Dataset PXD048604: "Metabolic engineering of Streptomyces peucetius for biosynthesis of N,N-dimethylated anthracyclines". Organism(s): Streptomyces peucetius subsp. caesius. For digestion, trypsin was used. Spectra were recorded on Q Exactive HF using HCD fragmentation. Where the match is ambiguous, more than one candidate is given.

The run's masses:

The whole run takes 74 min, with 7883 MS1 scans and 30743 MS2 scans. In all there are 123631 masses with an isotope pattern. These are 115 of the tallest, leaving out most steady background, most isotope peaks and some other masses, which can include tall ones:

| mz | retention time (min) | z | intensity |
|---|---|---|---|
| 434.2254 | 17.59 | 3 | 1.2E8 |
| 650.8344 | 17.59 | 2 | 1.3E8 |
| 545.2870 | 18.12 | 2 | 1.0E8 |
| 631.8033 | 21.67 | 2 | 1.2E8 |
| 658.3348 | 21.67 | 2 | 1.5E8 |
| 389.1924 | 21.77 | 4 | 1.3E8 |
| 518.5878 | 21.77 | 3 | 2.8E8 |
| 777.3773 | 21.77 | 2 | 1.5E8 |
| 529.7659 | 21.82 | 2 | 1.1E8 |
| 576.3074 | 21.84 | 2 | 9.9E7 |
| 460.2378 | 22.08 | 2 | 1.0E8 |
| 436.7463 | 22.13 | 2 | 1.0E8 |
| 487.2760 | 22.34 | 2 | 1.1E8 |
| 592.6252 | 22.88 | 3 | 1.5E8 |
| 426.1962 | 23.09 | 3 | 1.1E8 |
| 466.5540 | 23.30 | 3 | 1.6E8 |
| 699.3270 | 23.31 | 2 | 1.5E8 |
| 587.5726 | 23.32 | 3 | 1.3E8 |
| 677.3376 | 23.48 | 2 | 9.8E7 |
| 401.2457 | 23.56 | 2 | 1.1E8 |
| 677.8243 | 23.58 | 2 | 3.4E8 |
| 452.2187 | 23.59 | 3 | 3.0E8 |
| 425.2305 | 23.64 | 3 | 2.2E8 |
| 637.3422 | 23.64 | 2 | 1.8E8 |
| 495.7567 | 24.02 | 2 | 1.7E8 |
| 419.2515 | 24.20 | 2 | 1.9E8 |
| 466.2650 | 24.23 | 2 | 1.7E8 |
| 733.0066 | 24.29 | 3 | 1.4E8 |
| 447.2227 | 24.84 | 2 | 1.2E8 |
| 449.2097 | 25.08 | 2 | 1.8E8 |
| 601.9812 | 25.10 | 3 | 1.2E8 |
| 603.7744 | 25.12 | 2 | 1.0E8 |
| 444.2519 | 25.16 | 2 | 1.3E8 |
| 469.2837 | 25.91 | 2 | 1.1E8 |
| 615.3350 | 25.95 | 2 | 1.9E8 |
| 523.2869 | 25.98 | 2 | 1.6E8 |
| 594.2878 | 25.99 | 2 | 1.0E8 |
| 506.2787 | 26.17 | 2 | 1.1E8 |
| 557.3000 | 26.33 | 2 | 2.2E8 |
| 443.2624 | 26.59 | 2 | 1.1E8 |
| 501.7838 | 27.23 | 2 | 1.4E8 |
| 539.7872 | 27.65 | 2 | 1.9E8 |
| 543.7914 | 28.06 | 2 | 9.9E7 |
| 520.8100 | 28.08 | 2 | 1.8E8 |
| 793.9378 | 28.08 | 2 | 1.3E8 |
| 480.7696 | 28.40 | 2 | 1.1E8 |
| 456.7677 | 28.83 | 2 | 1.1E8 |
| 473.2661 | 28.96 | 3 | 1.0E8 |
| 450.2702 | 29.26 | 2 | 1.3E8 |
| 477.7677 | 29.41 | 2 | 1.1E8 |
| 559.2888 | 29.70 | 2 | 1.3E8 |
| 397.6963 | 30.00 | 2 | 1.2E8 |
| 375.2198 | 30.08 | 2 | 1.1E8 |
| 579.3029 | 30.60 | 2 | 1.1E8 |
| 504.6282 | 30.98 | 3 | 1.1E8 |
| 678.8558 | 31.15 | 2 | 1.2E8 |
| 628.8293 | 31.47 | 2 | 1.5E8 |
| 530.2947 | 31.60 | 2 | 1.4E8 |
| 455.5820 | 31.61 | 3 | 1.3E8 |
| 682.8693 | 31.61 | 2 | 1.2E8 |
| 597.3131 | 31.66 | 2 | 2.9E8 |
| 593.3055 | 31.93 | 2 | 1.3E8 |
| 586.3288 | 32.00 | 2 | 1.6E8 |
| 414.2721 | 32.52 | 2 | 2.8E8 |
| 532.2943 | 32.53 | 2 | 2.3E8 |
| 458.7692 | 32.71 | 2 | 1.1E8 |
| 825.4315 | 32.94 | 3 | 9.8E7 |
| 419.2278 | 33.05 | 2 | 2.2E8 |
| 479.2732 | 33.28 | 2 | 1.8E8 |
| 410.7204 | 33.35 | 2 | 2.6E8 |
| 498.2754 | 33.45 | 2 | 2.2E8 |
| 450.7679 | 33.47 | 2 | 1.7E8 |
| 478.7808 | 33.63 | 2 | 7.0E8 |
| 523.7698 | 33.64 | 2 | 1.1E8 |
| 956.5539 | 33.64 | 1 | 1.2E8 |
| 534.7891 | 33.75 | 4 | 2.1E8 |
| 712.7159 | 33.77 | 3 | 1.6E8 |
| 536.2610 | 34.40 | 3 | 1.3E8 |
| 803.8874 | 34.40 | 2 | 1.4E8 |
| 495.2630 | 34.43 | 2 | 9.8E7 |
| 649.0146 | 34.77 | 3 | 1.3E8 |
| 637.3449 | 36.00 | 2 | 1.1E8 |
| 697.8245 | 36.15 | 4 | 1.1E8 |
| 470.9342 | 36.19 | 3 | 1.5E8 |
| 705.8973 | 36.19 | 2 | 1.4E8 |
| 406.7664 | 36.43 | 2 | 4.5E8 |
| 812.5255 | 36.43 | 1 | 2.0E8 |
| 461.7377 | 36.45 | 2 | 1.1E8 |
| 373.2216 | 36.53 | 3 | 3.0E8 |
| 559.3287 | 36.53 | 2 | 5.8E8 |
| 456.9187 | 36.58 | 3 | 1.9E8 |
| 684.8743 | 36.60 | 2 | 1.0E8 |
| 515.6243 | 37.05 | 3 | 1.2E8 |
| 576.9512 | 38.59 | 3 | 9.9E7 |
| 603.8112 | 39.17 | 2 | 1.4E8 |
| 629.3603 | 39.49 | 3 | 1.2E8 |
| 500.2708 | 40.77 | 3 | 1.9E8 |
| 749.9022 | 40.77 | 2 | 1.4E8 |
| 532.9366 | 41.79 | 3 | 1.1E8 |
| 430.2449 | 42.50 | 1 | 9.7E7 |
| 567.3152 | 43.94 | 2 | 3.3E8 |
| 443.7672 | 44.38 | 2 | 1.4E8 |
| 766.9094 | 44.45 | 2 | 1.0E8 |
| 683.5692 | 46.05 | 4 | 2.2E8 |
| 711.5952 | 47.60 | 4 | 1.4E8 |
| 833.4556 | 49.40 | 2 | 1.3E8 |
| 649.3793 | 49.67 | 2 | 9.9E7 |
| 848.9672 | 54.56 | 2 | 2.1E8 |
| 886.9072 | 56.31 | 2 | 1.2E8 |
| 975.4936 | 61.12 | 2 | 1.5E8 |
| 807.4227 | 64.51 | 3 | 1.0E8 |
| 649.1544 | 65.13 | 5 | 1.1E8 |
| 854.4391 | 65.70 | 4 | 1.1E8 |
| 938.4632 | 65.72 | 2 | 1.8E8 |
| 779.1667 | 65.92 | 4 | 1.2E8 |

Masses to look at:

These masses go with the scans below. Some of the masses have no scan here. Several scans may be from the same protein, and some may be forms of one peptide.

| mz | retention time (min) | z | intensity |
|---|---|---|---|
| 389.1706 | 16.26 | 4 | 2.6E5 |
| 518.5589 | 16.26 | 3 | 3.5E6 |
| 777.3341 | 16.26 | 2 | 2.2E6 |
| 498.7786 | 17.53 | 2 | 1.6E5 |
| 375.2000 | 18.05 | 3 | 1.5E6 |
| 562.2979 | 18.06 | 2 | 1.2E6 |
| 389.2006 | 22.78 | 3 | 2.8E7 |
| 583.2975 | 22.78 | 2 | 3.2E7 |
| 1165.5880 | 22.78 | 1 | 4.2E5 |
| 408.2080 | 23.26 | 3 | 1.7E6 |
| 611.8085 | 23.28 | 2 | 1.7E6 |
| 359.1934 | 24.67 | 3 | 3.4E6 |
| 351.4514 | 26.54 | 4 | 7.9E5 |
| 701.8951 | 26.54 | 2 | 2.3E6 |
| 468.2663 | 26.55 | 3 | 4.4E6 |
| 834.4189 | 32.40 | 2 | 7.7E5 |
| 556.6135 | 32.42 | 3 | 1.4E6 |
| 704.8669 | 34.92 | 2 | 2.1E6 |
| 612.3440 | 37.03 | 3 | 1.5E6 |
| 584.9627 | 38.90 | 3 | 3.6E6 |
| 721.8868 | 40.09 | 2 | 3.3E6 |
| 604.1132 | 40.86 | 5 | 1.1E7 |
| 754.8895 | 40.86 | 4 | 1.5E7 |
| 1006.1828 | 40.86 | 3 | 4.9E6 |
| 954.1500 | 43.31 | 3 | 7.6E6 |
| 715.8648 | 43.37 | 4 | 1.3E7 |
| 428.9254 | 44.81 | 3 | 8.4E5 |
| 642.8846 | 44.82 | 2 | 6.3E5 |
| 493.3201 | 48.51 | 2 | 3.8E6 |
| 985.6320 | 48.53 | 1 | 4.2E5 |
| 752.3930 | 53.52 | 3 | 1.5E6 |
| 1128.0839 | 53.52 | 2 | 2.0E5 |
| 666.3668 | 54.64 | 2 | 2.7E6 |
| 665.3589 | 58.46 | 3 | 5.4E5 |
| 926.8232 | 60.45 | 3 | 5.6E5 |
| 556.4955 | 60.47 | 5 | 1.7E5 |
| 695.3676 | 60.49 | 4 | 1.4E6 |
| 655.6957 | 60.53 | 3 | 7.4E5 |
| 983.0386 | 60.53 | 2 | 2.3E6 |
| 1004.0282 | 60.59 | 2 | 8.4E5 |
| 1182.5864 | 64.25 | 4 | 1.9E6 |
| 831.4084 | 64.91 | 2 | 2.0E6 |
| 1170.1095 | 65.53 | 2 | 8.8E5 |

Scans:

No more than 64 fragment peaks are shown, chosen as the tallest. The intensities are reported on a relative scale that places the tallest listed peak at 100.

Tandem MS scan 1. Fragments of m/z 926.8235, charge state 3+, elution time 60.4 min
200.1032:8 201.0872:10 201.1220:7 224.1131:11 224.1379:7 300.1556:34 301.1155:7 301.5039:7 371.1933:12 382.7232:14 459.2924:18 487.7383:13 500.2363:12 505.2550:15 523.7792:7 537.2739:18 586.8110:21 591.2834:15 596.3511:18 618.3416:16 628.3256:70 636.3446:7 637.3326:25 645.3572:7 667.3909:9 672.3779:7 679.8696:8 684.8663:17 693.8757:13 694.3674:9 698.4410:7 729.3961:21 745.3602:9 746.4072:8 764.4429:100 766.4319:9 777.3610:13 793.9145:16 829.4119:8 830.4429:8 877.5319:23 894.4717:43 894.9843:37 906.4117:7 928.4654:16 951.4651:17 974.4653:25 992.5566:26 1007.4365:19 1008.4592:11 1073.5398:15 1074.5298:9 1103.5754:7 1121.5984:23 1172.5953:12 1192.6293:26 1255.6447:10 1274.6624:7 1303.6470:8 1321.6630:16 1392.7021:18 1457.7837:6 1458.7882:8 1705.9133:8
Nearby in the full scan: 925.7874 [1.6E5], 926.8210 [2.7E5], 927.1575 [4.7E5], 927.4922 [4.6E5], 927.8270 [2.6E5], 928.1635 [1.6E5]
Annotation: y8 (764.44); b12-18^2+ (628.33); y18-17^2+ (894.47); b3 (300.16); y12 (1192.63); y10 (992.56); b12^2+ (637.33); b9 (974.47); y9 (877.53); y11 (1121.60); b14^2+ (729.40); b11^2+ (586.81); y6 (596.35); y14 (1392.70); b10^2+ (537.27); y5 (459.29); b18^2+ (951.47); b13-18^2+ (684.87); y13 (1321.66); b15^2+ (793.91); b10 (1073.54); int. PAHGAA (505.26); y8^2+ (382.72); b13^2+ (693.88); b9^2+ (487.74); b4 (371.19); b11 (1172.60); b5 (500.24); int. AE (201.09); b12-18 (1255.64); y7 (667.39); y17 (1705.91); b14 M+1 (1458.79); int. GAA (200.10); y13-18 (1303.65); y11-18 (1103.58); int. VT (201.12); b14 (1457.78)
Peptide candidates:
1) DALAEVTHHVVTLAEAEDLPAHGAALK (confidence 0.99)

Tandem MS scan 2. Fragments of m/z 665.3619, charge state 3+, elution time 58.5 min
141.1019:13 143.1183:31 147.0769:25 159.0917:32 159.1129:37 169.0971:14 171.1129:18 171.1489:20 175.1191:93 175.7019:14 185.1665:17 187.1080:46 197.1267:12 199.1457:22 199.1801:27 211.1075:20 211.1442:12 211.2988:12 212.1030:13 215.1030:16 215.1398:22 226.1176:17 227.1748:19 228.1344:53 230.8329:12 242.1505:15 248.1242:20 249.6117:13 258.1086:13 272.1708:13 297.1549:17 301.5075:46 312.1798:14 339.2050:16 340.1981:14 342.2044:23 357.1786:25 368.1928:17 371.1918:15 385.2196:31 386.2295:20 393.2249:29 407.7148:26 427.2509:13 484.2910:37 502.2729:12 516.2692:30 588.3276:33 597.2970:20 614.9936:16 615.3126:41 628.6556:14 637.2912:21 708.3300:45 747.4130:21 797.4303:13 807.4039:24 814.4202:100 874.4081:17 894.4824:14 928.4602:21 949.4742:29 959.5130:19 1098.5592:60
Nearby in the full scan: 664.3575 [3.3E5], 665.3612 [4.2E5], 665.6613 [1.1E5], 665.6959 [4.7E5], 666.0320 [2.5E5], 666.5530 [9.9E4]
Annotation: y6 (814.42); y1 (175.12); y9 (1098.56); b2 (228.13); y4 (588.33); y6^2+ (407.71); b3 (357.18); int. LLD (342.20); y7 (928.46); b2-17 (211.11); int. QEL (371.19); y2 (312.18); b7 (797.43)
Peptide candidates:
1) VQELLDVVGLNPEYIHR (confidence 0.99)

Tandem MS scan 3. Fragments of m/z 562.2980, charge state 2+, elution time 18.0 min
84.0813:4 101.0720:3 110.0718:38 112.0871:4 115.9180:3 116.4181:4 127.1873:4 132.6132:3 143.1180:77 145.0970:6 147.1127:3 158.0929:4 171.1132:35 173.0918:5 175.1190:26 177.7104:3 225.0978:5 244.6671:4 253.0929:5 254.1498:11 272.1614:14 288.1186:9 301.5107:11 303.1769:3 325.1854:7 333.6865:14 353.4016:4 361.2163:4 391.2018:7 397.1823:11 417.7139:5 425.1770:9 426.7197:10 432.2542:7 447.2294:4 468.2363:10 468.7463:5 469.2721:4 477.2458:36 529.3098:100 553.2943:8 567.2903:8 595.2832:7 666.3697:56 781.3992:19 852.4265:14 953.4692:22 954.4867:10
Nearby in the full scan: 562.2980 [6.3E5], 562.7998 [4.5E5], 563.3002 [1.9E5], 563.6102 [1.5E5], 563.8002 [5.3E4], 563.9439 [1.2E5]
Annotation: y5 (529.31); a2 (143.12); y6 (666.37); imm. H (110.07); y9^2+ (477.25); b2 (171.11); y1 (175.12); y9 (953.47); y7 (781.40); y6^2+ (333.69); y8 (852.43); b3 (272.16); b3-18 (254.15); y8^2+ (426.72); y9-18^2+ (468.24); int. TAD (288.12); int. TADH (425.18); a6 (567.29); p-18^2+ (553.29); y7^2+ (391.20); y4 (432.25); b6 (595.28); b4-18 (325.19); int. TA-28 (145.10); int. DH (253.09); y8-18^2+ (417.71); int. DH-28 (225.10); int. TA (173.09); imm. R-17 (112.09); y1-17 (158.09); y3 (361.22)
Peptide candidates:
1) AVTADHPASVR (confidence 0.99)

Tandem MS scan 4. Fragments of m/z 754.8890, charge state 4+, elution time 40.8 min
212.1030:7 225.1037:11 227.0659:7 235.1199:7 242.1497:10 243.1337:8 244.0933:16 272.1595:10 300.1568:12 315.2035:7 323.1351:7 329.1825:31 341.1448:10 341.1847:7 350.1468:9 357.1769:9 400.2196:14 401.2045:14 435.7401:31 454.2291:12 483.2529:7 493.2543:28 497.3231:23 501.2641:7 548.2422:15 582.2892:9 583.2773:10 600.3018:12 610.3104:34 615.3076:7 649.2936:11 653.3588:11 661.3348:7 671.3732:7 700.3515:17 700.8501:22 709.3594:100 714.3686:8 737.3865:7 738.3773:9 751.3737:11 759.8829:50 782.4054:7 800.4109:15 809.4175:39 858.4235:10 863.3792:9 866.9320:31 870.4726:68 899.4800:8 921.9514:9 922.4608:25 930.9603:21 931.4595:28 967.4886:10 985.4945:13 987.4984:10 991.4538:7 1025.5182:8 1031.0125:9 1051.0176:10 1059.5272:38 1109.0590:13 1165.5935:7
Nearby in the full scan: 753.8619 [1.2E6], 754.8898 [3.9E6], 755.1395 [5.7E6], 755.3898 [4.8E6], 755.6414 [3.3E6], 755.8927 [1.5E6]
Annotation: y12^2+ (709.36); y7 (870.47); y13^2+ (759.88); y14^2+ (809.42); y19^2+ (1059.53); y10^2+ (610.31); b3 (329.18); y15^2+ (866.93); y7^2+ (435.74); y16^2+ M+1 (931.46); y8^2+ (493.25); y4 (497.32); y12-17^2+ (700.85); y16^2+ (930.96); y12-18^2+ (700.35); int. QD (244.09); b8 (800.41); int. PTPHN[Deamidated] (548.24); int. TGLE (401.20); b4 (400.22); y20^2+ (1109.06); y8 (985.49); int. GLE (300.16); b7-18 (653.36); y13-17^2+ (751.37); int. TGL (272.16); y19-17^2+ (1051.02); y15-17^2+ (858.42); y17^2+ (987.50); int. LQ (242.15); int. PHN[Deamidated] (350.15); y16-18^2+ (921.95); y18^2+ (1031.01); int. IQD (357.18); b11-18 (1025.52); b9 (899.48); int. LE (243.13); int. PH (235.12); b5 (501.26); b8-18 (782.41); b7 (671.37); b5-18 (483.25)
Peptide candidates:
1) SLQATGLEVGSIQDVTPTPHN[Deamidated]GC[Carbamidomethyl]RPPKR (confidence 0.98)
Source protein: Small ribosomal subunit protein uS11 (rpsK, A0ABY6ICE3)

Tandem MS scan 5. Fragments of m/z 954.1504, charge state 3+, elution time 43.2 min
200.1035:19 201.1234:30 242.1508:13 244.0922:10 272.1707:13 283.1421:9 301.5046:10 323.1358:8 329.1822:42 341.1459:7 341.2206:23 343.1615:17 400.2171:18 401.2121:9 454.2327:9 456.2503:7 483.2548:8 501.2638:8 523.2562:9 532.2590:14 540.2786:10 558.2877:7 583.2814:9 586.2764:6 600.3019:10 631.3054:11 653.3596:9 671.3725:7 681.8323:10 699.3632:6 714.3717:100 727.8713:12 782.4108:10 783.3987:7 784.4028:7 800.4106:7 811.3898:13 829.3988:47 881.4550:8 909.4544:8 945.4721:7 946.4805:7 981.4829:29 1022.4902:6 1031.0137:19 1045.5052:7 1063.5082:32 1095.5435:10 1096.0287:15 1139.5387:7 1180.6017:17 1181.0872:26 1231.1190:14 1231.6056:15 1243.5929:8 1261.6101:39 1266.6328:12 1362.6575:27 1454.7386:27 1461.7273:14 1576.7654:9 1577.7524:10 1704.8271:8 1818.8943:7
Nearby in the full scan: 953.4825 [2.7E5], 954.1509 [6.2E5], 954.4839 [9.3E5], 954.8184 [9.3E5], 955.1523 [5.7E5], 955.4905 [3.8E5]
Compared with scan 4, this peptide measures about 156.10 Da lighter. Shared peaks include that scan's b3, b4, b5, b7 and b8. Moved by the same mass, divided by the ion's charge: that scan's y4 to 341.22 (y3 here), y7 to 714.37 (y6 here), y8 to 829.40 (y7 here), y10^2+ to 532.26 (y9^2+ here), y12^2+ to 631.31 (y11^2+ here).
Annotation: y6 (714.37); y7 (829.40); b3 (329.18); y11 (1261.61); y9 (1063.51); b2 (201.12); y18^2+ (981.48); y12 (1362.66); y3 (341.22); y19^2+ (1031.01); int. QA (200.10); b4 (400.22); y22^2+ (1180.60); int. QDV (343.16); y13 (1461.73); y23^2+ (1231.12); y9^2+ (532.26); int. LQ (242.15); y24^2+ (1266.63); y11^2+ (631.31); y20^2+ (1095.54); y12^2+ (681.83); b6-18 (540.28); int. QD (244.09); b8-18 (782.41); b7-18 (653.36); y14 (1576.77); y11-18 (1243.59); b5 (501.26); y15 (1704.83); b5-18 (483.25); y16^2+ (909.45); b7 (671.37); b8 (800.41); b6 (558.29); b8-17 (783.40); y19-17^2+ (1022.49)
Peptide candidates:
1) SLQATGLEVGSIQDVTPTPHN[Deamidated]GC[Carbamidomethyl]RPPK (confidence 0.99)
Source protein: Small ribosomal subunit protein uS11 (rpsK, A0ABY6ICE3)

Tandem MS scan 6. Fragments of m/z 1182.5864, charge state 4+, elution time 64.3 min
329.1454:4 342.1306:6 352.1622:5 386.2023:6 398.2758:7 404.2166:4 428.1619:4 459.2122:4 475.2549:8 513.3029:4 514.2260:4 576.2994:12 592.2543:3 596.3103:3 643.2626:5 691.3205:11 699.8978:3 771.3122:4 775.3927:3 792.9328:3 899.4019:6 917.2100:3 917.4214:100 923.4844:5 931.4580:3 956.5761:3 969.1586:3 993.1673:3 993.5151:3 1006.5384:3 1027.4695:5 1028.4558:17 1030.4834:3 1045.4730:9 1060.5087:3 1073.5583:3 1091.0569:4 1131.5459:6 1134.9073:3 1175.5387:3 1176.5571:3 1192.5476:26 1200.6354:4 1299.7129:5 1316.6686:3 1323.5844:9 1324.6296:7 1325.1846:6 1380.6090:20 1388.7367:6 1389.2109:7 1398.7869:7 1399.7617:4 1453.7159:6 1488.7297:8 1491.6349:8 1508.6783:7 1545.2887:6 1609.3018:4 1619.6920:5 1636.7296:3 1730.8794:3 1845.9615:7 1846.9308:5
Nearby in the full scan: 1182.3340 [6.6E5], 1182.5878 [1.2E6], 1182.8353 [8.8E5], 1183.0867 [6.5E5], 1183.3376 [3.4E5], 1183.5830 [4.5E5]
Annotation: no assignments
Peptide candidates: unknown

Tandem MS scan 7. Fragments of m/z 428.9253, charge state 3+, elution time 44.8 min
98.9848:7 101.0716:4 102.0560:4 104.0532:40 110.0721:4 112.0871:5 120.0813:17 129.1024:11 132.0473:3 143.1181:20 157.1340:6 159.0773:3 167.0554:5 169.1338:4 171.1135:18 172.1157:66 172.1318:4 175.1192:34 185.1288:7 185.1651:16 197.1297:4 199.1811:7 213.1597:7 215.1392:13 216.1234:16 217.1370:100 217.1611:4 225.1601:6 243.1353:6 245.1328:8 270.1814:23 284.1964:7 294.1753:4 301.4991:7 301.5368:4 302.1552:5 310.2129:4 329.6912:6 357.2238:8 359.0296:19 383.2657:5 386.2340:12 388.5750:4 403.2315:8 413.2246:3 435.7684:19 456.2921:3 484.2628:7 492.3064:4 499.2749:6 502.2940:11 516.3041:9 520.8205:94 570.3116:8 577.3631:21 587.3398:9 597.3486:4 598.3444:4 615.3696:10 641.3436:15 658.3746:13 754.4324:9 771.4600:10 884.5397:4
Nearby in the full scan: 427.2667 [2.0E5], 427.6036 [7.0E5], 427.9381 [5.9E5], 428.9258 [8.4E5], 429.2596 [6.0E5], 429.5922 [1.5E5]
Annotation: a2 (217.14); y11^2+ (520.82); imm. M (104.05); y1 (175.12); int. GLV (270.18); y12^2+ (577.36); int. IG-28 (143.12); y9^2+ (435.77); int. IG (171.11); int. LV-28 (185.17); y7-17 (641.34); y7 (658.37); y8^2+ (386.23); y8 (771.46); y5 (516.30); y6 (587.34); y8-17 (754.43); y6-17 (570.31); b2 (245.13); int. IGL (284.20); int. LV (213.16); int. LA (185.13); y7^2+ (329.69); int. LA-28 (157.13); y5-17 (499.27); imm. R-17 (112.09); int. IGLV (383.27); b3 (302.16); y6^2+ (294.18); y10^2+ (492.31)
Peptide candidates:
1) MIGLVLAAGAGRR (confidence 0.99)
Source protein: Phosphocholine cytidylyltransferase family protein (OGH68_32805, A0ABY6IFH6)

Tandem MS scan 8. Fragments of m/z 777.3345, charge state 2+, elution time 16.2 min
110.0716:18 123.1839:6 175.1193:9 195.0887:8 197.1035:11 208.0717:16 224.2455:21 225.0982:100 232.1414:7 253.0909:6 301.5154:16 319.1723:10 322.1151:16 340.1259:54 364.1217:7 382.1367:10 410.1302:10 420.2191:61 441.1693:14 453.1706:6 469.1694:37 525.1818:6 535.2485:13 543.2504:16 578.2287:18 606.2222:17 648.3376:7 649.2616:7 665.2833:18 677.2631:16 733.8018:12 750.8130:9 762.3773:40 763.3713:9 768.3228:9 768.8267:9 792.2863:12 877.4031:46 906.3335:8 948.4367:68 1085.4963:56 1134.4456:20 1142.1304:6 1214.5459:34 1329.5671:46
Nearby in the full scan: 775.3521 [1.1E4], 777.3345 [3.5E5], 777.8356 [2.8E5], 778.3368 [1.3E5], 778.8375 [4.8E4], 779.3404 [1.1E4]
Annotation: b2 (225.10); y9 (948.44); y4 (420.22); y10 (1085.50); b3 (340.13); y12 (1329.57); y8 (877.40); y7 (762.38); b4 (469.17); y11 (1214.55); b10 (1134.45); a5 (578.23); imm. H (110.07); y12^2+ (665.28); b5 (606.22); b6 (677.26); y10^2+ (543.25); b3-18 (322.12); a4 (441.17); y5 (535.25); b7 (792.29); a2 (197.10); int. HDE (382.14); y3 (319.17); p-17^2+ (768.83); y1 (175.12); p-18^2+ (768.32); b8 (906.33); y6 (648.34); y2 (232.14); int. DEHA (453.17); int. HD (253.09)
Peptide candidates:
1) SHDEHADNLDTSGR (confidence 0.99)

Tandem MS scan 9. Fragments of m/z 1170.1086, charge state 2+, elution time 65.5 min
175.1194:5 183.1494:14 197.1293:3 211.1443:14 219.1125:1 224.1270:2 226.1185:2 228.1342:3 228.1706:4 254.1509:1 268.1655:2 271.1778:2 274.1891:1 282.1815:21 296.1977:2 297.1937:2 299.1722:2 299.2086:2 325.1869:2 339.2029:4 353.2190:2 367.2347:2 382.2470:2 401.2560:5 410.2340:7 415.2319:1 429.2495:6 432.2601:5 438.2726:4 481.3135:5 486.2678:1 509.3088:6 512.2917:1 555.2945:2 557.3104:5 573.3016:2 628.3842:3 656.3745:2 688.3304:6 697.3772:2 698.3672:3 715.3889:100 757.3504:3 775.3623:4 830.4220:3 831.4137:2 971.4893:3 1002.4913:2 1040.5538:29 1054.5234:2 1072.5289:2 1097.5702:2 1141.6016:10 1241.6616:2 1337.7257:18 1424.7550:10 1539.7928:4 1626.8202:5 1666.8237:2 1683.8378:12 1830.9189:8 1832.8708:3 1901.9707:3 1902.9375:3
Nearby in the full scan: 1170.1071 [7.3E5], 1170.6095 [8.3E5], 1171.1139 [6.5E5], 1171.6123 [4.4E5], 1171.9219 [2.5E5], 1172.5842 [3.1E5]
Annotation: y6 (715.39); y9 (1040.55); int. PLA (282.18); y12 (1337.73); int. PL (211.14); int. PL-28 (183.15); y16 (1683.84); y13 (1424.76); y10 (1141.60); y17 (1830.92); b6 (509.31); int. PLAF (429.25); y1 (175.12); a6 (481.31); y4 (432.26); y15 (1626.82); y14 (1539.79); b5 (438.27); y7 (830.42); y6-17 (698.37); a7 (628.38); y18 (1901.97); b3 (228.13); int. VP (197.13); b7 (656.37); b4 (325.19); y6-18 (697.38); a4 (297.19); y16-17 (1666.82); int. GVPL (367.23); y21-17^2+ (1097.57); int. PLAFGS (573.30); b11 (1002.49); y2 (274.19); y4-17 (415.23); int. GVP (254.15); int. AF (219.11)
Peptide candidates:
1) AGVPLAFGSDSPVTPLDPWGTVR (confidence 0.99)
Source protein: Amidohydrolase (OGH68_05830, A0ABY6I5K2)

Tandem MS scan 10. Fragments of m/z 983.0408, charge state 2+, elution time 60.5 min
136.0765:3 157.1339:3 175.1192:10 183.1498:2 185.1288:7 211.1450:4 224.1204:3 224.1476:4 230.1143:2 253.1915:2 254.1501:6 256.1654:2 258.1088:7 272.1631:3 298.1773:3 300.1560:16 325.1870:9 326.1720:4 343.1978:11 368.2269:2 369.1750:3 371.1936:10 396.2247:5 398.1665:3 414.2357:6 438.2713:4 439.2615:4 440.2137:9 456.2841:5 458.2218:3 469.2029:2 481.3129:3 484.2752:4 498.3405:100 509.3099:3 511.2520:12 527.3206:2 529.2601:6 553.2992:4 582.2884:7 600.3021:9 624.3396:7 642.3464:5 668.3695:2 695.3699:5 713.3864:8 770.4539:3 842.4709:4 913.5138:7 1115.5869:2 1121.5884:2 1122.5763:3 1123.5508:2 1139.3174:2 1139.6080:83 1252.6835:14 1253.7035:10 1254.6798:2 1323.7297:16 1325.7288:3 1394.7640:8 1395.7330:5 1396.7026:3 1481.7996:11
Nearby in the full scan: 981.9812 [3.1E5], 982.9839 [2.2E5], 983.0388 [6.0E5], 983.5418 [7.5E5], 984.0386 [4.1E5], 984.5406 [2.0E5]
Annotation: y4 (498.34); y11 (1139.61); y13 (1323.73); b3 (300.16); y12 (1252.68); a4 (343.20); y15 (1481.80); b4 (371.19); y1 (175.12); y14 (1394.76); b8 (713.39); int. ADA (258.11); b2 (185.13); y9 (913.51); b7-18 (624.34); b7 (642.35); a5 (456.28); b8-18 (695.37); int. LP (211.15); b6-18 (553.30); int. DPL (326.17); b5 (484.28); y8 (842.47); a2 (157.13); y11-17 (1122.58); y4-17 (481.31); a3 (272.16); int. SAA (230.11); int. AAL (256.17); int. LP-28 (183.15); y11-18 (1121.59)
Peptide candidates:
1) LADALSAALPEAGTADPLLR (confidence 0.99)

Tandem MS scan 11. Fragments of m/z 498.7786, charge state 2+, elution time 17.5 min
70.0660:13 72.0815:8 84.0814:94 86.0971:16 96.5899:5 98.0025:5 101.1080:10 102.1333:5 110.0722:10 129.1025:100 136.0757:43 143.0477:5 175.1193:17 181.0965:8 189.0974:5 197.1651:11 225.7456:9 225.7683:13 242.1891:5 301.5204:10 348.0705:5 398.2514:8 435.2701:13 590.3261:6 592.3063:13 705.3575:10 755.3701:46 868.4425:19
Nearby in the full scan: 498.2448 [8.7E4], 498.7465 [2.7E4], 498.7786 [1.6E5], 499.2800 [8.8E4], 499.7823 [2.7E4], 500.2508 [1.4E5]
Annotation: imm. K-17 (84.08); y7 (755.37); imm. Y (136.08); y1 (175.12); imm. L/I (86.10); y6 (592.31); a1 (101.11); b2 (242.19)
Peptide candidates:
1) KIYSTATGR (confidence 0.99)
Source protein: Acyl-coenzyme A thioesterase THEM4 (OGH68_28005, A0ABY6ID51)

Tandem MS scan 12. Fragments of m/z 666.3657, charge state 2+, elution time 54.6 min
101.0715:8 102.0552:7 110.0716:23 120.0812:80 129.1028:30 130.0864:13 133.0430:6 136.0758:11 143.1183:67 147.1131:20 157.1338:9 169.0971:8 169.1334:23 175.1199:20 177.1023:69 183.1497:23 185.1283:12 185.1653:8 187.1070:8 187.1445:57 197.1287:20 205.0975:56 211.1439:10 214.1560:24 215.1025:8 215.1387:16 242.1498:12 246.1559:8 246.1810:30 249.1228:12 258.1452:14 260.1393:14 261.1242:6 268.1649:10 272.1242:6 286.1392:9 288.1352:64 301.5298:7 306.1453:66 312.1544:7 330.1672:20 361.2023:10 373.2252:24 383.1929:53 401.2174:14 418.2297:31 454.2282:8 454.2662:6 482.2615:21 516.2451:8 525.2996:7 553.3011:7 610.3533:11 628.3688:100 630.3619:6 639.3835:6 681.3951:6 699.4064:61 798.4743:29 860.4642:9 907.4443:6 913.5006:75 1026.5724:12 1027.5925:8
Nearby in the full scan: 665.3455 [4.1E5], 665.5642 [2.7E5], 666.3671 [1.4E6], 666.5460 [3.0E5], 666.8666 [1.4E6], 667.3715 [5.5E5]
Annotation: y6 (628.37); imm. F (120.08); y9 (913.50); a2 (177.10); b3 (306.15); b3-18 (288.14); y7 (699.41); int. TI-28 (187.14); b2 (205.10); int. DVAP (383.19); y4 (418.23); y1-18 (129.10); y2 (246.18); y8 (798.47); int. PI-28 (183.15); int. PIGDV (482.26); y1 (147.11); int. TID (330.17); int. TI-18 (197.13); int. TI (215.14); b4-18 (401.22); y1-17 (130.09); int. FT (249.12); y6-18 (610.35); int. VAP (268.16); int. PI (211.14); int. DVA (286.14); int. DV (215.10); int. DV-28 (187.11); int. AP (169.10); b5-18 (516.25); int. TID-18 (312.15); y7-18 (681.40); int. GDV (272.12)
Peptide candidates:
1) GFTIDVAPIGDVK (confidence 0.99)
Source protein: Phosphocholine cytidylyltransferase family protein (OGH68_32805, A0ABY6IFH6)

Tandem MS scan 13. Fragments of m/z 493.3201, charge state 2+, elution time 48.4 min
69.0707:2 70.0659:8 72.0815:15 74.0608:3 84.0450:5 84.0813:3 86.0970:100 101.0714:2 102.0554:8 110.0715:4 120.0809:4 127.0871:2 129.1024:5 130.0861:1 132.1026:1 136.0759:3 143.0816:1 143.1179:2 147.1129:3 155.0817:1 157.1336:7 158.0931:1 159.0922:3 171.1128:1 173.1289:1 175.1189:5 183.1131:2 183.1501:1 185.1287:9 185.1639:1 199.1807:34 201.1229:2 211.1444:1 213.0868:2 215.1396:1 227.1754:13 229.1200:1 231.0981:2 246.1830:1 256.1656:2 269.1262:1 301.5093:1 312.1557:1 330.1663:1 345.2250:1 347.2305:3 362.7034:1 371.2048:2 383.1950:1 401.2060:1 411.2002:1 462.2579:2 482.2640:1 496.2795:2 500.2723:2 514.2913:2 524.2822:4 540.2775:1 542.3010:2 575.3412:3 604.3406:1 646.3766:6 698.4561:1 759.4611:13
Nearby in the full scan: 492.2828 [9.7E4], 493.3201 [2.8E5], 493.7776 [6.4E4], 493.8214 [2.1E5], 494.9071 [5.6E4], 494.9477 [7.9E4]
Annotation: imm. L/I (86.10); a2 (199.18); imm. V (72.08); y7 (759.46); b2 (227.18); int. LA (185.13); int. LA-28 (157.13); y6 (646.38); y1-18 (129.10); y1 (147.11); imm. T (74.06); y3 (347.23); y5 (575.34); imm. K-17 (84.08); y4 (462.26); int. TV (201.12); int. TV-18 (183.11); int. TV-28 (173.13); y2 (246.18); int. ALDT (401.21); int. LDT (330.17); y1-17 (130.09); int. LD (229.12); int. LDT-18 (312.16)
Peptide candidates:
1) IILALDTVK (confidence 0.99)
Source protein: Phosphocholine cytidylyltransferase family protein (OGH68_32805, A0ABY6IFH6)

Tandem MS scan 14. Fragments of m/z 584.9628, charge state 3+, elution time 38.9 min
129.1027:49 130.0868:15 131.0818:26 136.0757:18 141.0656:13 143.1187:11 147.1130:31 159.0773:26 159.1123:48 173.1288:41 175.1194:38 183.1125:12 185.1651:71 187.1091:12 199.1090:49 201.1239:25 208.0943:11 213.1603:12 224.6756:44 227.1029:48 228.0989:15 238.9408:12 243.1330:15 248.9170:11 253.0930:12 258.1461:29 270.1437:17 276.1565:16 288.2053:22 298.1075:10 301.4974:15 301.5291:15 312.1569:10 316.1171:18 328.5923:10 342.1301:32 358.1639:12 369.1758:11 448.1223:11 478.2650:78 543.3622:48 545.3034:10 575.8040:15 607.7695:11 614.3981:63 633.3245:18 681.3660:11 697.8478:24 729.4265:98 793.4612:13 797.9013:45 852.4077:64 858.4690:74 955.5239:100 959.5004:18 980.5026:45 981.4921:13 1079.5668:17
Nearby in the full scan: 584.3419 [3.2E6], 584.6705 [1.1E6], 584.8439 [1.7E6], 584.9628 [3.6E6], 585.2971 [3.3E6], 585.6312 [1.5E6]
Annotation: no assignments
Peptide candidates: no peptide assigned
Several fragments fit a peptide of similar m/z: IVPEDAGVIVR (2+, m/z 584.34): y1 (175.12); b2 (213.16); y5 (543.36); y6 (614.40); y7 (729.43); y8 (858.47); y9 (955.52)

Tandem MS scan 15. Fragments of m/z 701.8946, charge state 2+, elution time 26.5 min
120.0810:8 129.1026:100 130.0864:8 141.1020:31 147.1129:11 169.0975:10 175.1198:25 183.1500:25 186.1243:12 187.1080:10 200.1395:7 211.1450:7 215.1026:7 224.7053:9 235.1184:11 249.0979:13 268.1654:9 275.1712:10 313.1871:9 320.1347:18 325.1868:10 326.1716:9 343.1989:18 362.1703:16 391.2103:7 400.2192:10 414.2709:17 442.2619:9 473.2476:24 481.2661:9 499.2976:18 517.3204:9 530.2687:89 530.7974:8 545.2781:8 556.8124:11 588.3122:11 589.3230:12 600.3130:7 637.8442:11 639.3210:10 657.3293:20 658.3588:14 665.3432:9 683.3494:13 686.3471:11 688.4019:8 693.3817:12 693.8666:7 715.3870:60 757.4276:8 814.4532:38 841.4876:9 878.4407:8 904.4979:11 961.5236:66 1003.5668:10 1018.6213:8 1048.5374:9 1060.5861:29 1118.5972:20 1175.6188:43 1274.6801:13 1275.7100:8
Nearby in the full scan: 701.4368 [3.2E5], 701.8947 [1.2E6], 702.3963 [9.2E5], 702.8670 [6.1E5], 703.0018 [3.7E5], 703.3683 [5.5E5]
Annotation: y6 (530.27); y9 (961.52); y7 (715.39); y11 (1175.62); y8 (814.45); y10 (1060.59); y1 (175.12); y5 (473.25); b3 (343.20); a4 (414.27); int. DVF (362.17); y12 (1274.68); p-17^2+ (693.38); b5 (589.32); y12^2+ (637.84); y11^2+ (588.31); b3-18 (325.19); int. VD-28 (187.11); b3-17 (326.17); y9^2+ (481.27); b4 (442.26); y10^2+ (530.80); imm. F (120.08); b6 (688.40); b2-17 (211.15); int. VD (215.10)
Peptide candidates:
1) KVDVFVK[Carbamidomethyl]GPGSGR (confidence 0.90)
Source protein: Small ribosomal subunit protein uS11 (rpsK, A0ABY6ICE3)

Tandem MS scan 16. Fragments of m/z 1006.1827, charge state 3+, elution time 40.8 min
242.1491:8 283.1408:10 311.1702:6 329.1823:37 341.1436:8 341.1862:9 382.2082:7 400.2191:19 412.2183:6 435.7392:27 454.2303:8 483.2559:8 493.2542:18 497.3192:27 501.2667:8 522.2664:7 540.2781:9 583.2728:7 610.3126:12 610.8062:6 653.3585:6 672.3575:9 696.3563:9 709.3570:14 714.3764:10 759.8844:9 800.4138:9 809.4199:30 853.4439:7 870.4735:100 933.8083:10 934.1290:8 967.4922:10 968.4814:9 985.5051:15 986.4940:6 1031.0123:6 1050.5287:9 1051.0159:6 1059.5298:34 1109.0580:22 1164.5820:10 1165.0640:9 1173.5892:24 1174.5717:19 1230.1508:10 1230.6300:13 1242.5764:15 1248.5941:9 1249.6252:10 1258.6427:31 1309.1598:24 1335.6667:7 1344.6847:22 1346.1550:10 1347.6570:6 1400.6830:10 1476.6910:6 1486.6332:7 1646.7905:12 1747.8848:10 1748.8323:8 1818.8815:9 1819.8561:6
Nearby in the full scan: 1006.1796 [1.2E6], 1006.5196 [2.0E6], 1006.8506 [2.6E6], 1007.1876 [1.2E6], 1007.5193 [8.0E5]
The same neutral mass as scan 4, at another charge and at about the same time. Shared peaks include that scan's y8^2+, y10^2+, y12^2+, y13^2+, y14^2+, y18^2+, y19^2+ and y20^2+.
Annotation: y7 (870.47); b3 (329.18); y19^2+ (1059.53); y23^2+ (1258.64); y14^2+ (809.42); y7^2+ (435.74); y4 (497.32); b25^2+ (1309.16); y21^2+ (1173.59); y25^2+ (1344.68); y20^2+ (1109.06); b4 (400.22); y8^2+ (493.25); y8 (985.51); y12^2+ (709.36); y10^2+ (610.31); y23-18^2+ (1249.63); y12-17 (1400.68); y21-18^2+ (1164.58); b8 (800.41); y19-18^2+ (1050.53); b6-18 (540.28); y21-17^2+ (1165.06); y8-17 (968.48); y13^2+ (759.88); b5-18 (483.26); b5 (501.27); int. LQ (242.15); y25-18^2+ (1335.67); b4-18 (382.21); y7-17 (853.44); y18^2+ (1031.01); b7-18 (653.36); b3-18 (311.17); y19-17^2+ (1051.02)
Peptide candidates:
1) SLQATGLEVGSIQDVTPTPHN[Deamidated]GC[Carbamidomethyl]RPPKR (confidence 0.99)
Source protein: Small ribosomal subunit protein uS11 (rpsK, A0ABY6ICE3)

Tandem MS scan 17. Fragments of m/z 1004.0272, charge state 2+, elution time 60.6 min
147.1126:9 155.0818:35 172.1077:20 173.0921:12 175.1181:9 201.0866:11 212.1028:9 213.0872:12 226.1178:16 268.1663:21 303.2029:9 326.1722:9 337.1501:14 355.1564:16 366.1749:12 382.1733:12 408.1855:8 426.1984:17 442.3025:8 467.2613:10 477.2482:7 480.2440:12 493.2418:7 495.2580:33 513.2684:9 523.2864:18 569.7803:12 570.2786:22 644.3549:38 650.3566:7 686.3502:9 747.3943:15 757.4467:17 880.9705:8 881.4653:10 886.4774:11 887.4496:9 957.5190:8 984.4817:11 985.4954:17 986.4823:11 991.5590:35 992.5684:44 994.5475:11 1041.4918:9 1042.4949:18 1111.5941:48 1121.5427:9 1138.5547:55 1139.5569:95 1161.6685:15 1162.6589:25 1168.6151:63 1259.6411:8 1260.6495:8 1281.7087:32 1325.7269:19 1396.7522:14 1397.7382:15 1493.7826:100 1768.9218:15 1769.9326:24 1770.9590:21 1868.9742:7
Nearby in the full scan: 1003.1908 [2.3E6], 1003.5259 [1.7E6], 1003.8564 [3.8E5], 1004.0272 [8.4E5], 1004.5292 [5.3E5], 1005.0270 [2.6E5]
Annotation: y14 (1493.78); y11 (1168.62); y10 (1111.59); y5 (644.35); b6-18 (495.26); y12 (1281.71); int. PGL (268.17); y6 (757.45); int. PGA (226.12); y14^2+ (747.39); b5-18 (382.17); int. PGLPD (480.24); y7 (886.48); y17^2+ M+1 (881.47); int. LPD (326.17); y1 (175.12); b6 (513.27); int. GPG (212.10); y8 (957.52); y17^2+ (880.97)
Peptide candidates:
1) SGTPGLPDLGPGAELPVC[Carbamidomethyl]LR at M+1 (confidence 0.99)
Source protein: Amidohydrolase (OGH68_05830, A0ABY6I5K2)

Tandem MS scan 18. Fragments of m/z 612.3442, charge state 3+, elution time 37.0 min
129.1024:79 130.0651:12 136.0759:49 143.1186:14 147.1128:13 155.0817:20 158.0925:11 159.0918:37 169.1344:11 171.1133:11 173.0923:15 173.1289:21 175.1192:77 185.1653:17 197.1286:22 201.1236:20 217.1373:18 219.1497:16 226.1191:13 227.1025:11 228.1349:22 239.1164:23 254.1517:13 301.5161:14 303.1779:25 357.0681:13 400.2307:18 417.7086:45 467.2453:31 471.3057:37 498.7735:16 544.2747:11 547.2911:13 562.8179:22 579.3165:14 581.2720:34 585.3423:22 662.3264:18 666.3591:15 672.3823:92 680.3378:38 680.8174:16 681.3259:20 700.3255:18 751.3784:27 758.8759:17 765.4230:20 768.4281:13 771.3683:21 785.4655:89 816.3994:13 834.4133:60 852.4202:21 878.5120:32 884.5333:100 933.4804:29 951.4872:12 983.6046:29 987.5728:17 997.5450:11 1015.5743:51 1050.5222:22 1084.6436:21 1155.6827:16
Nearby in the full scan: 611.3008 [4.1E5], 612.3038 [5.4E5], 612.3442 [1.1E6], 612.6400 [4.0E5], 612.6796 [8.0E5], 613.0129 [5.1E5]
Annotation: y8 (884.53); y6 (672.38); y7 (785.47); y1 (175.12); b9-18 (834.41); b9-18^2+ (417.71); b7 (680.34); y4 (471.31); b6 (581.27); b10-18^2+ (467.25); y9 (983.60); b10-18 (933.48); b8 (751.38); b2 (239.12); y5 (585.34); int. GVA (228.13); int. TV-28 (173.13); b9 (852.42); y10 (1084.64); int. TV (201.12); int. AT-18 (155.08); b7-18 (662.33); y11 (1155.68); int. AT (173.09); int. VA-28 (143.12); y7-17 (768.43); b10 (951.49); int. VA (171.11); y1-17 (158.09)
Peptide candidates:
1) HTVADGVATVVISNPAKR (confidence 0.99)

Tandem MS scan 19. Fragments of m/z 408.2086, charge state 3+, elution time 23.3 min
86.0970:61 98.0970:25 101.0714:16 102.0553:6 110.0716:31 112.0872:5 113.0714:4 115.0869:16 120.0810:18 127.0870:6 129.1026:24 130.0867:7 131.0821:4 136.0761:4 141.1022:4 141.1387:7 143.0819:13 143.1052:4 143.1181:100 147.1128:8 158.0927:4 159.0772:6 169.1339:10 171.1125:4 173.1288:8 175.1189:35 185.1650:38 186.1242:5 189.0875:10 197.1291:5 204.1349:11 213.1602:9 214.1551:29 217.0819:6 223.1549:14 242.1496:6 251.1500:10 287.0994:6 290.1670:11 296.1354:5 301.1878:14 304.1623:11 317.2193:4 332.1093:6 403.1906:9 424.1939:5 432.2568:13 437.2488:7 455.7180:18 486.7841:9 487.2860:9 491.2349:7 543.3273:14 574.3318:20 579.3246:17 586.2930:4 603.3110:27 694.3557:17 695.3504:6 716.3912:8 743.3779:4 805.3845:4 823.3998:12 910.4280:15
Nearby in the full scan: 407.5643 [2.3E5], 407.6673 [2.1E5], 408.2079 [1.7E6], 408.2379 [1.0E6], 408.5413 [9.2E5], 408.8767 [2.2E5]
Annotation: a1 (143.12); imm. L/I (86.10); y1 (175.12); a2 (214.16); y7^2+ (455.72); imm. F (120.08); y5 (694.36); y4 (579.32); int. AA-28 (115.09); y7 (910.43); y3 (432.26); int. AA (143.08); y6 (823.40); y4^2+ (290.17); y2 (304.16); int. SE-28 (189.09); y6-18^2+ (403.19); y8^2+ (491.23); int. AS (159.08); b2 (242.15); imm. E (102.06); int. SE (217.08); int. SED (332.11); imm. R-17 (112.09); int. AS-28 (131.08); b1 (171.11); y6-18 (805.38); y1-17 (158.09)
Peptide candidates:
1) [Carbamidomethyl]-IAASEDFKER (confidence 0.85)

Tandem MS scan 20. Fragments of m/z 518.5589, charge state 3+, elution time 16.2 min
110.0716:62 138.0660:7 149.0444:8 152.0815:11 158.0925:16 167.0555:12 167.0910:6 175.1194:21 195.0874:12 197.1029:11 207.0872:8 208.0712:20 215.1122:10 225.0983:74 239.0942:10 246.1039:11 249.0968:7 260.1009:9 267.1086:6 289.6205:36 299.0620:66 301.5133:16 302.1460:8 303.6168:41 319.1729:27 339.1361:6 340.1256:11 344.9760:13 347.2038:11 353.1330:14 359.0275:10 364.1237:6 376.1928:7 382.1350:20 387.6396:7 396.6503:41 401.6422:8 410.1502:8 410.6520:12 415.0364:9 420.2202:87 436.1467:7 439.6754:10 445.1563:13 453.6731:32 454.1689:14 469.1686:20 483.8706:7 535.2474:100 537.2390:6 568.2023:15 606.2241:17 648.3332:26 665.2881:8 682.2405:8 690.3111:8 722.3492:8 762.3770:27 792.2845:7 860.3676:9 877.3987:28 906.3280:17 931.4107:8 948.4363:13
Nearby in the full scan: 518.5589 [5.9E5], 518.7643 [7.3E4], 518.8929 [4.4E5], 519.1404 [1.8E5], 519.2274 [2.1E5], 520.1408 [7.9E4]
Same neutral mass as scan 8, at another charge and at about the same time. Recurring here: that scan's y3, y4, y5, y6, y7, y8, y9 and y12^2+.
Annotation: y5 (535.25); y4 (420.22); b2 (225.10); imm. H (110.07); b5^2+ (303.62); b7^2+ (396.65); b8^2+ (453.67); y8 (877.40); y3 (319.17); y7 (762.38); y6 (648.33); y1 (175.12); b4 (469.17); int. HDE (382.14); b5 (606.22); b8 (906.33); y1-17 (158.09); b8-17^2+ (445.16); y9 (948.44); b3 (340.13); a2 (197.10); y2-17 (215.11); y8-17 (860.37); y3-17 (302.15); y12^2+ (665.29); b2-18 (207.09); y9-17 (931.41); int. EH-18 (249.10); b7 (792.28); b7-18^2+ (387.64); int. HDE-18 (364.12); int. EH (267.11); b6^2+ (339.14)
Peptide candidates:
1) SHDEHADNLDTSGR (confidence 0.99)

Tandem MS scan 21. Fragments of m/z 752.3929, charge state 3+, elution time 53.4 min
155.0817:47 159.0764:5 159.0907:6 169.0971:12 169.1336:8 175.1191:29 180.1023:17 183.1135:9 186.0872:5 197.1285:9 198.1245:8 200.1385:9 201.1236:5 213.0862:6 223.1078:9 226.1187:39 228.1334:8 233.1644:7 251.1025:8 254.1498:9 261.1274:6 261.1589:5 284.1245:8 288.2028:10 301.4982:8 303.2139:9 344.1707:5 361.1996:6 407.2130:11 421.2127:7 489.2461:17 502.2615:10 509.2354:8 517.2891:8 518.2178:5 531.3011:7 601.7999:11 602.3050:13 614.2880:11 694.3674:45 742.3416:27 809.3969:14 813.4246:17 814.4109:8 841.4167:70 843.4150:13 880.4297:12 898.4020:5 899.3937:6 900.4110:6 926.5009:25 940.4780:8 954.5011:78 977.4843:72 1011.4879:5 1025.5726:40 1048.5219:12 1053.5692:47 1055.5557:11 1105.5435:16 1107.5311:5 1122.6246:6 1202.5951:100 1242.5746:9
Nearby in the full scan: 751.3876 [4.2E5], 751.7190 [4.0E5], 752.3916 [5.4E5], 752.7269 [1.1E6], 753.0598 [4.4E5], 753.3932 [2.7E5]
Annotation: y11 (1202.60); b10 (954.50); y8 (977.48); b9 (841.42); b11 (1053.57); int. PG (155.08); y5 (694.37); a11 (1025.57); int. PGA (226.12); y1 (175.12); b8 (742.34); a10 (926.50); y8^2+ (489.25); a9 (813.42); y10 (1105.54); y6 (809.40); y11^2+ M+1 (602.31); y9 (1048.52); int. AP (169.10); y7 (880.43); y11^2+ (601.80); b6 (614.29); int. VP (197.13); int. VPG (254.15); a3 (200.14); int. PGAPAD (509.24); int. PAD (284.12); b3 (228.13); int. VP-28 (169.13); b9^2+ (421.21); y4 (531.30); y2 (361.20); imm. W (159.09); y2-17 (344.17)
Peptide candidates:
1) AVGRDDAGVLVPGAPADYAVWR (confidence 0.99)
Source protein: Amidohydrolase (OGH68_05830, A0ABY6I5K2)

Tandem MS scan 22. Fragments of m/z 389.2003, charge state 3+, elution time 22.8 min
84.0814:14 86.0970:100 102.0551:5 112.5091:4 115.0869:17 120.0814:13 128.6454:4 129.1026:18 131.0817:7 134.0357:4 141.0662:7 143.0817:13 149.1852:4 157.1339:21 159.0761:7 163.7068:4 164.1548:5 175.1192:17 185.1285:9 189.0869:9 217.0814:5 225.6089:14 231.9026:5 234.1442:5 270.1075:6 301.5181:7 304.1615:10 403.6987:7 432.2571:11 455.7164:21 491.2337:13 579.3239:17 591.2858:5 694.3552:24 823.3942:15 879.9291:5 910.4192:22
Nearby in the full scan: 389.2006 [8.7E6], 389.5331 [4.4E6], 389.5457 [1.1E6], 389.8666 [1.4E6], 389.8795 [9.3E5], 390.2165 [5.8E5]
Compared with scan 19, the neutral mass is about 57.02 Da lighter. Shared peaks include scan 19's y2, y3, y4, y5, y6, y7, y7^2+ and y8^2+. Shifted by that mass: that scan's b2 to 185.13.
Annotation: imm. L/I (86.10); y5 (694.36); y7 (910.42); a2 (157.13); y7^2+ (455.72); y1 (175.12); int. AA-28 (115.09); y4 (579.32); y6 (823.39); imm. K-17 (84.08); imm. F (120.08); y8^2+ (491.23); int. AA (143.08); y3 (432.26); y2 (304.16); b2 (185.13); int. SE-28 (189.09); int. AS-28 (131.08); int. AS (159.08); int. AS-18 (141.07); int. SE (217.08); imm. E (102.06)
Peptide candidates:
1) IAASEDFKER (confidence 0.99)

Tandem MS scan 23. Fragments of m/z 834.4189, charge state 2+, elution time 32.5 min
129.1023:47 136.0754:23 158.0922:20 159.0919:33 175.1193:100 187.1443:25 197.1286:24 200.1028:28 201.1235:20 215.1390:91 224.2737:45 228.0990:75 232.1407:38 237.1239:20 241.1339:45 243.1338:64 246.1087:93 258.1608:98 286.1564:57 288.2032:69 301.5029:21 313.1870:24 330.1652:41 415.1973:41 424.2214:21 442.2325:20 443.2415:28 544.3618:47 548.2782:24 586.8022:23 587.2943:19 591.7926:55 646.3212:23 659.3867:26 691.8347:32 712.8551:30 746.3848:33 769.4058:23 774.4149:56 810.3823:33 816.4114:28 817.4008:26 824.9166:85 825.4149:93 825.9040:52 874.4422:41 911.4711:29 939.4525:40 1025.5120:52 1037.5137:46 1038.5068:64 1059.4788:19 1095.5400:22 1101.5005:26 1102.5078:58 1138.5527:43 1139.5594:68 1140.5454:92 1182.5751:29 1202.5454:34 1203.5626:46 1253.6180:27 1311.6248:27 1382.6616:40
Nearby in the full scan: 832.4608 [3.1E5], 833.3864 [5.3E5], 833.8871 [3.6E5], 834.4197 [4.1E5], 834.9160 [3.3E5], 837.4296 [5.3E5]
Annotation: y1 (175.12); a2 (258.16); p-18^2+ (825.41); y10 (1140.55); b2 (286.16); y7 (774.41); p-17^2+ (825.90); y9 (1025.51); y5 (544.36); b3 (415.20); y12 (1382.66); y2 (232.14); imm. W (159.09); y12^2+ (691.83); y8 (911.47); y11 (1253.62); y6 (659.39); y1-17 (158.09)
Peptide candidates:
1) WVEIDNHDDLAKGR (confidence 0.90)
Source protein: Phosphocholine cytidylyltransferase family protein (OGH68_32805, A0ABY6IFH6)

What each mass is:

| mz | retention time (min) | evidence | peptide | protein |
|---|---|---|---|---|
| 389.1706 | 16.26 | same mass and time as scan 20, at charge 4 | SHDEHADNLDTSGR | - |
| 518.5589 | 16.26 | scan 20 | SHDEHADNLDTSGR | - |
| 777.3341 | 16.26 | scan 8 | SHDEHADNLDTSGR | - |
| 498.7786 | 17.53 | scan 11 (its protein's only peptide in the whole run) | KIYSTATGR | Acyl-coenzyme A thioesterase THEM4 (A0ABY6ID51) (rests on one peptide) |
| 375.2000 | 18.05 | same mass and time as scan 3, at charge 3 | AVTADHPASVR | - |
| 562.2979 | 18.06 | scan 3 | AVTADHPASVR | - |
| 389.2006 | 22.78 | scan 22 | IAASEDFKER | - |
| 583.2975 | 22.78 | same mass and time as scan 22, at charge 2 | IAASEDFKER | - |
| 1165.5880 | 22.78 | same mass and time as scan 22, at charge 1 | IAASEDFKER | - |
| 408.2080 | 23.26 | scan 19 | [Carbamidomethyl]-IAASEDFKER | - |
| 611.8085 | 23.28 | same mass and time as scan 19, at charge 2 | [Carbamidomethyl]-IAASEDFKER | - |
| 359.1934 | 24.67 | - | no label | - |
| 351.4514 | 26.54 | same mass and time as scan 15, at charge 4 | KVDVFVK[Carbamidomethyl]GPGSGR | rpsK |
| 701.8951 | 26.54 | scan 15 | KVDVFVK[Carbamidomethyl]GPGSGR | rpsK |
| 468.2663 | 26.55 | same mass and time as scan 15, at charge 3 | KVDVFVK[Carbamidomethyl]GPGSGR | rpsK |
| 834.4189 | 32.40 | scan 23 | WVEIDNHDDLAKGR | Phosphocholine cytidylyltransferase family protein (A0ABY6IFH6) |
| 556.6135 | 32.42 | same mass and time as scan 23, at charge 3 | WVEIDNHDDLAKGR | Phosphocholine cytidylyltransferase family protein (A0ABY6IFH6) |
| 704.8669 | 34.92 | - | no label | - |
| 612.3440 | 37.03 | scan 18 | HTVADGVATVVISNPAKR | - |
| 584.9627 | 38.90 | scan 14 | no label | - |
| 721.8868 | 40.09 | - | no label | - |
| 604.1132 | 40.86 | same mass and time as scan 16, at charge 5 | SLQATGLEVGSIQDVTPTPHN[Deamidated]GC[Carbamidomethyl]RPPKR | rpsK |
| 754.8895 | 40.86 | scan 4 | SLQATGLEVGSIQDVTPTPHN[Deamidated]GC[Carbamidomethyl]RPPKR | rpsK |
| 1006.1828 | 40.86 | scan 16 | SLQATGLEVGSIQDVTPTPHN[Deamidated]GC[Carbamidomethyl]RPPKR | rpsK |
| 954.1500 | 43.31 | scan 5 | SLQATGLEVGSIQDVTPTPHN[Deamidated]GC[Carbamidomethyl]RPPK | rpsK |
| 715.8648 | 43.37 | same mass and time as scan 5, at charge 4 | SLQATGLEVGSIQDVTPTPHN[Deamidated]GC[Carbamidomethyl]RPPK | rpsK |
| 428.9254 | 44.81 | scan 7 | MIGLVLAAGAGRR | Phosphocholine cytidylyltransferase family protein (A0ABY6IFH6) |
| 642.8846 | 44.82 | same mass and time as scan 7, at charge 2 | MIGLVLAAGAGRR | Phosphocholine cytidylyltransferase family protein (A0ABY6IFH6) |
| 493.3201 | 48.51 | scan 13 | IILALDTVK | Phosphocholine cytidylyltransferase family protein (A0ABY6IFH6) |
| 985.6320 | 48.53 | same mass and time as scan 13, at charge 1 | IILALDTVK | Phosphocholine cytidylyltransferase family protein (A0ABY6IFH6) |
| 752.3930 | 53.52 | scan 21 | AVGRDDAGVLVPGAPADYAVWR | Amidohydrolase (A0ABY6I5K2) |
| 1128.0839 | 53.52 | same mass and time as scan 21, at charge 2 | AVGRDDAGVLVPGAPADYAVWR | Amidohydrolase (A0ABY6I5K2) |
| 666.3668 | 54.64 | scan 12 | GFTIDVAPIGDVK | Phosphocholine cytidylyltransferase family protein (A0ABY6IFH6) |
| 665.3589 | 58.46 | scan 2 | VQELLDVVGLNPEYIHR | - |
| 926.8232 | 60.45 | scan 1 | DALAEVTHHVVTLAEAEDLPAHGAALK | - |
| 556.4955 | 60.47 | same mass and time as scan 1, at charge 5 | DALAEVTHHVVTLAEAEDLPAHGAALK | - |
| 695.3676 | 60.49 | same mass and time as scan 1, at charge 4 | DALAEVTHHVVTLAEAEDLPAHGAALK | - |
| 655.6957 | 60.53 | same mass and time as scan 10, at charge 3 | LADALSAALPEAGTADPLLR | - |
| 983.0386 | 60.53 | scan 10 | LADALSAALPEAGTADPLLR | - |
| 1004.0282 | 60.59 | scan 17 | SGTPGLPDLGPGAELPVC[Carbamidomethyl]LR at M+1 | Amidohydrolase (A0ABY6I5K2) |
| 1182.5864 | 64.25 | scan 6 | no label | - |
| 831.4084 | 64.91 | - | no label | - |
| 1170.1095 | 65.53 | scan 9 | AGVPLAFGSDSPVTPLDPWGTVR | Amidohydrolase (A0ABY6I5K2) |

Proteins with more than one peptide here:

- Scans 4, 5, 15 and 16: 3 peptides of Small ribosomal subunit protein uS11 (rpsK, A0ABY6ICE3). These scans cover residues 86-98 and 104-131 of its 134 residues.
- Scans 7, 12, 13 and 23: 4 peptides of Phosphocholine cytidylyltransferase family protein (OGH68_32805, A0ABY6IFH6). These scans cover residues 1-13, 136-144 and 218-244 of its 250 residues.
- Scans 9, 17 and 21: 3 peptides of Amidohydrolase (OGH68_05830, A0ABY6I5K2). These scans cover residues 421-443, 471-492 and 514-533 of its 547 residues.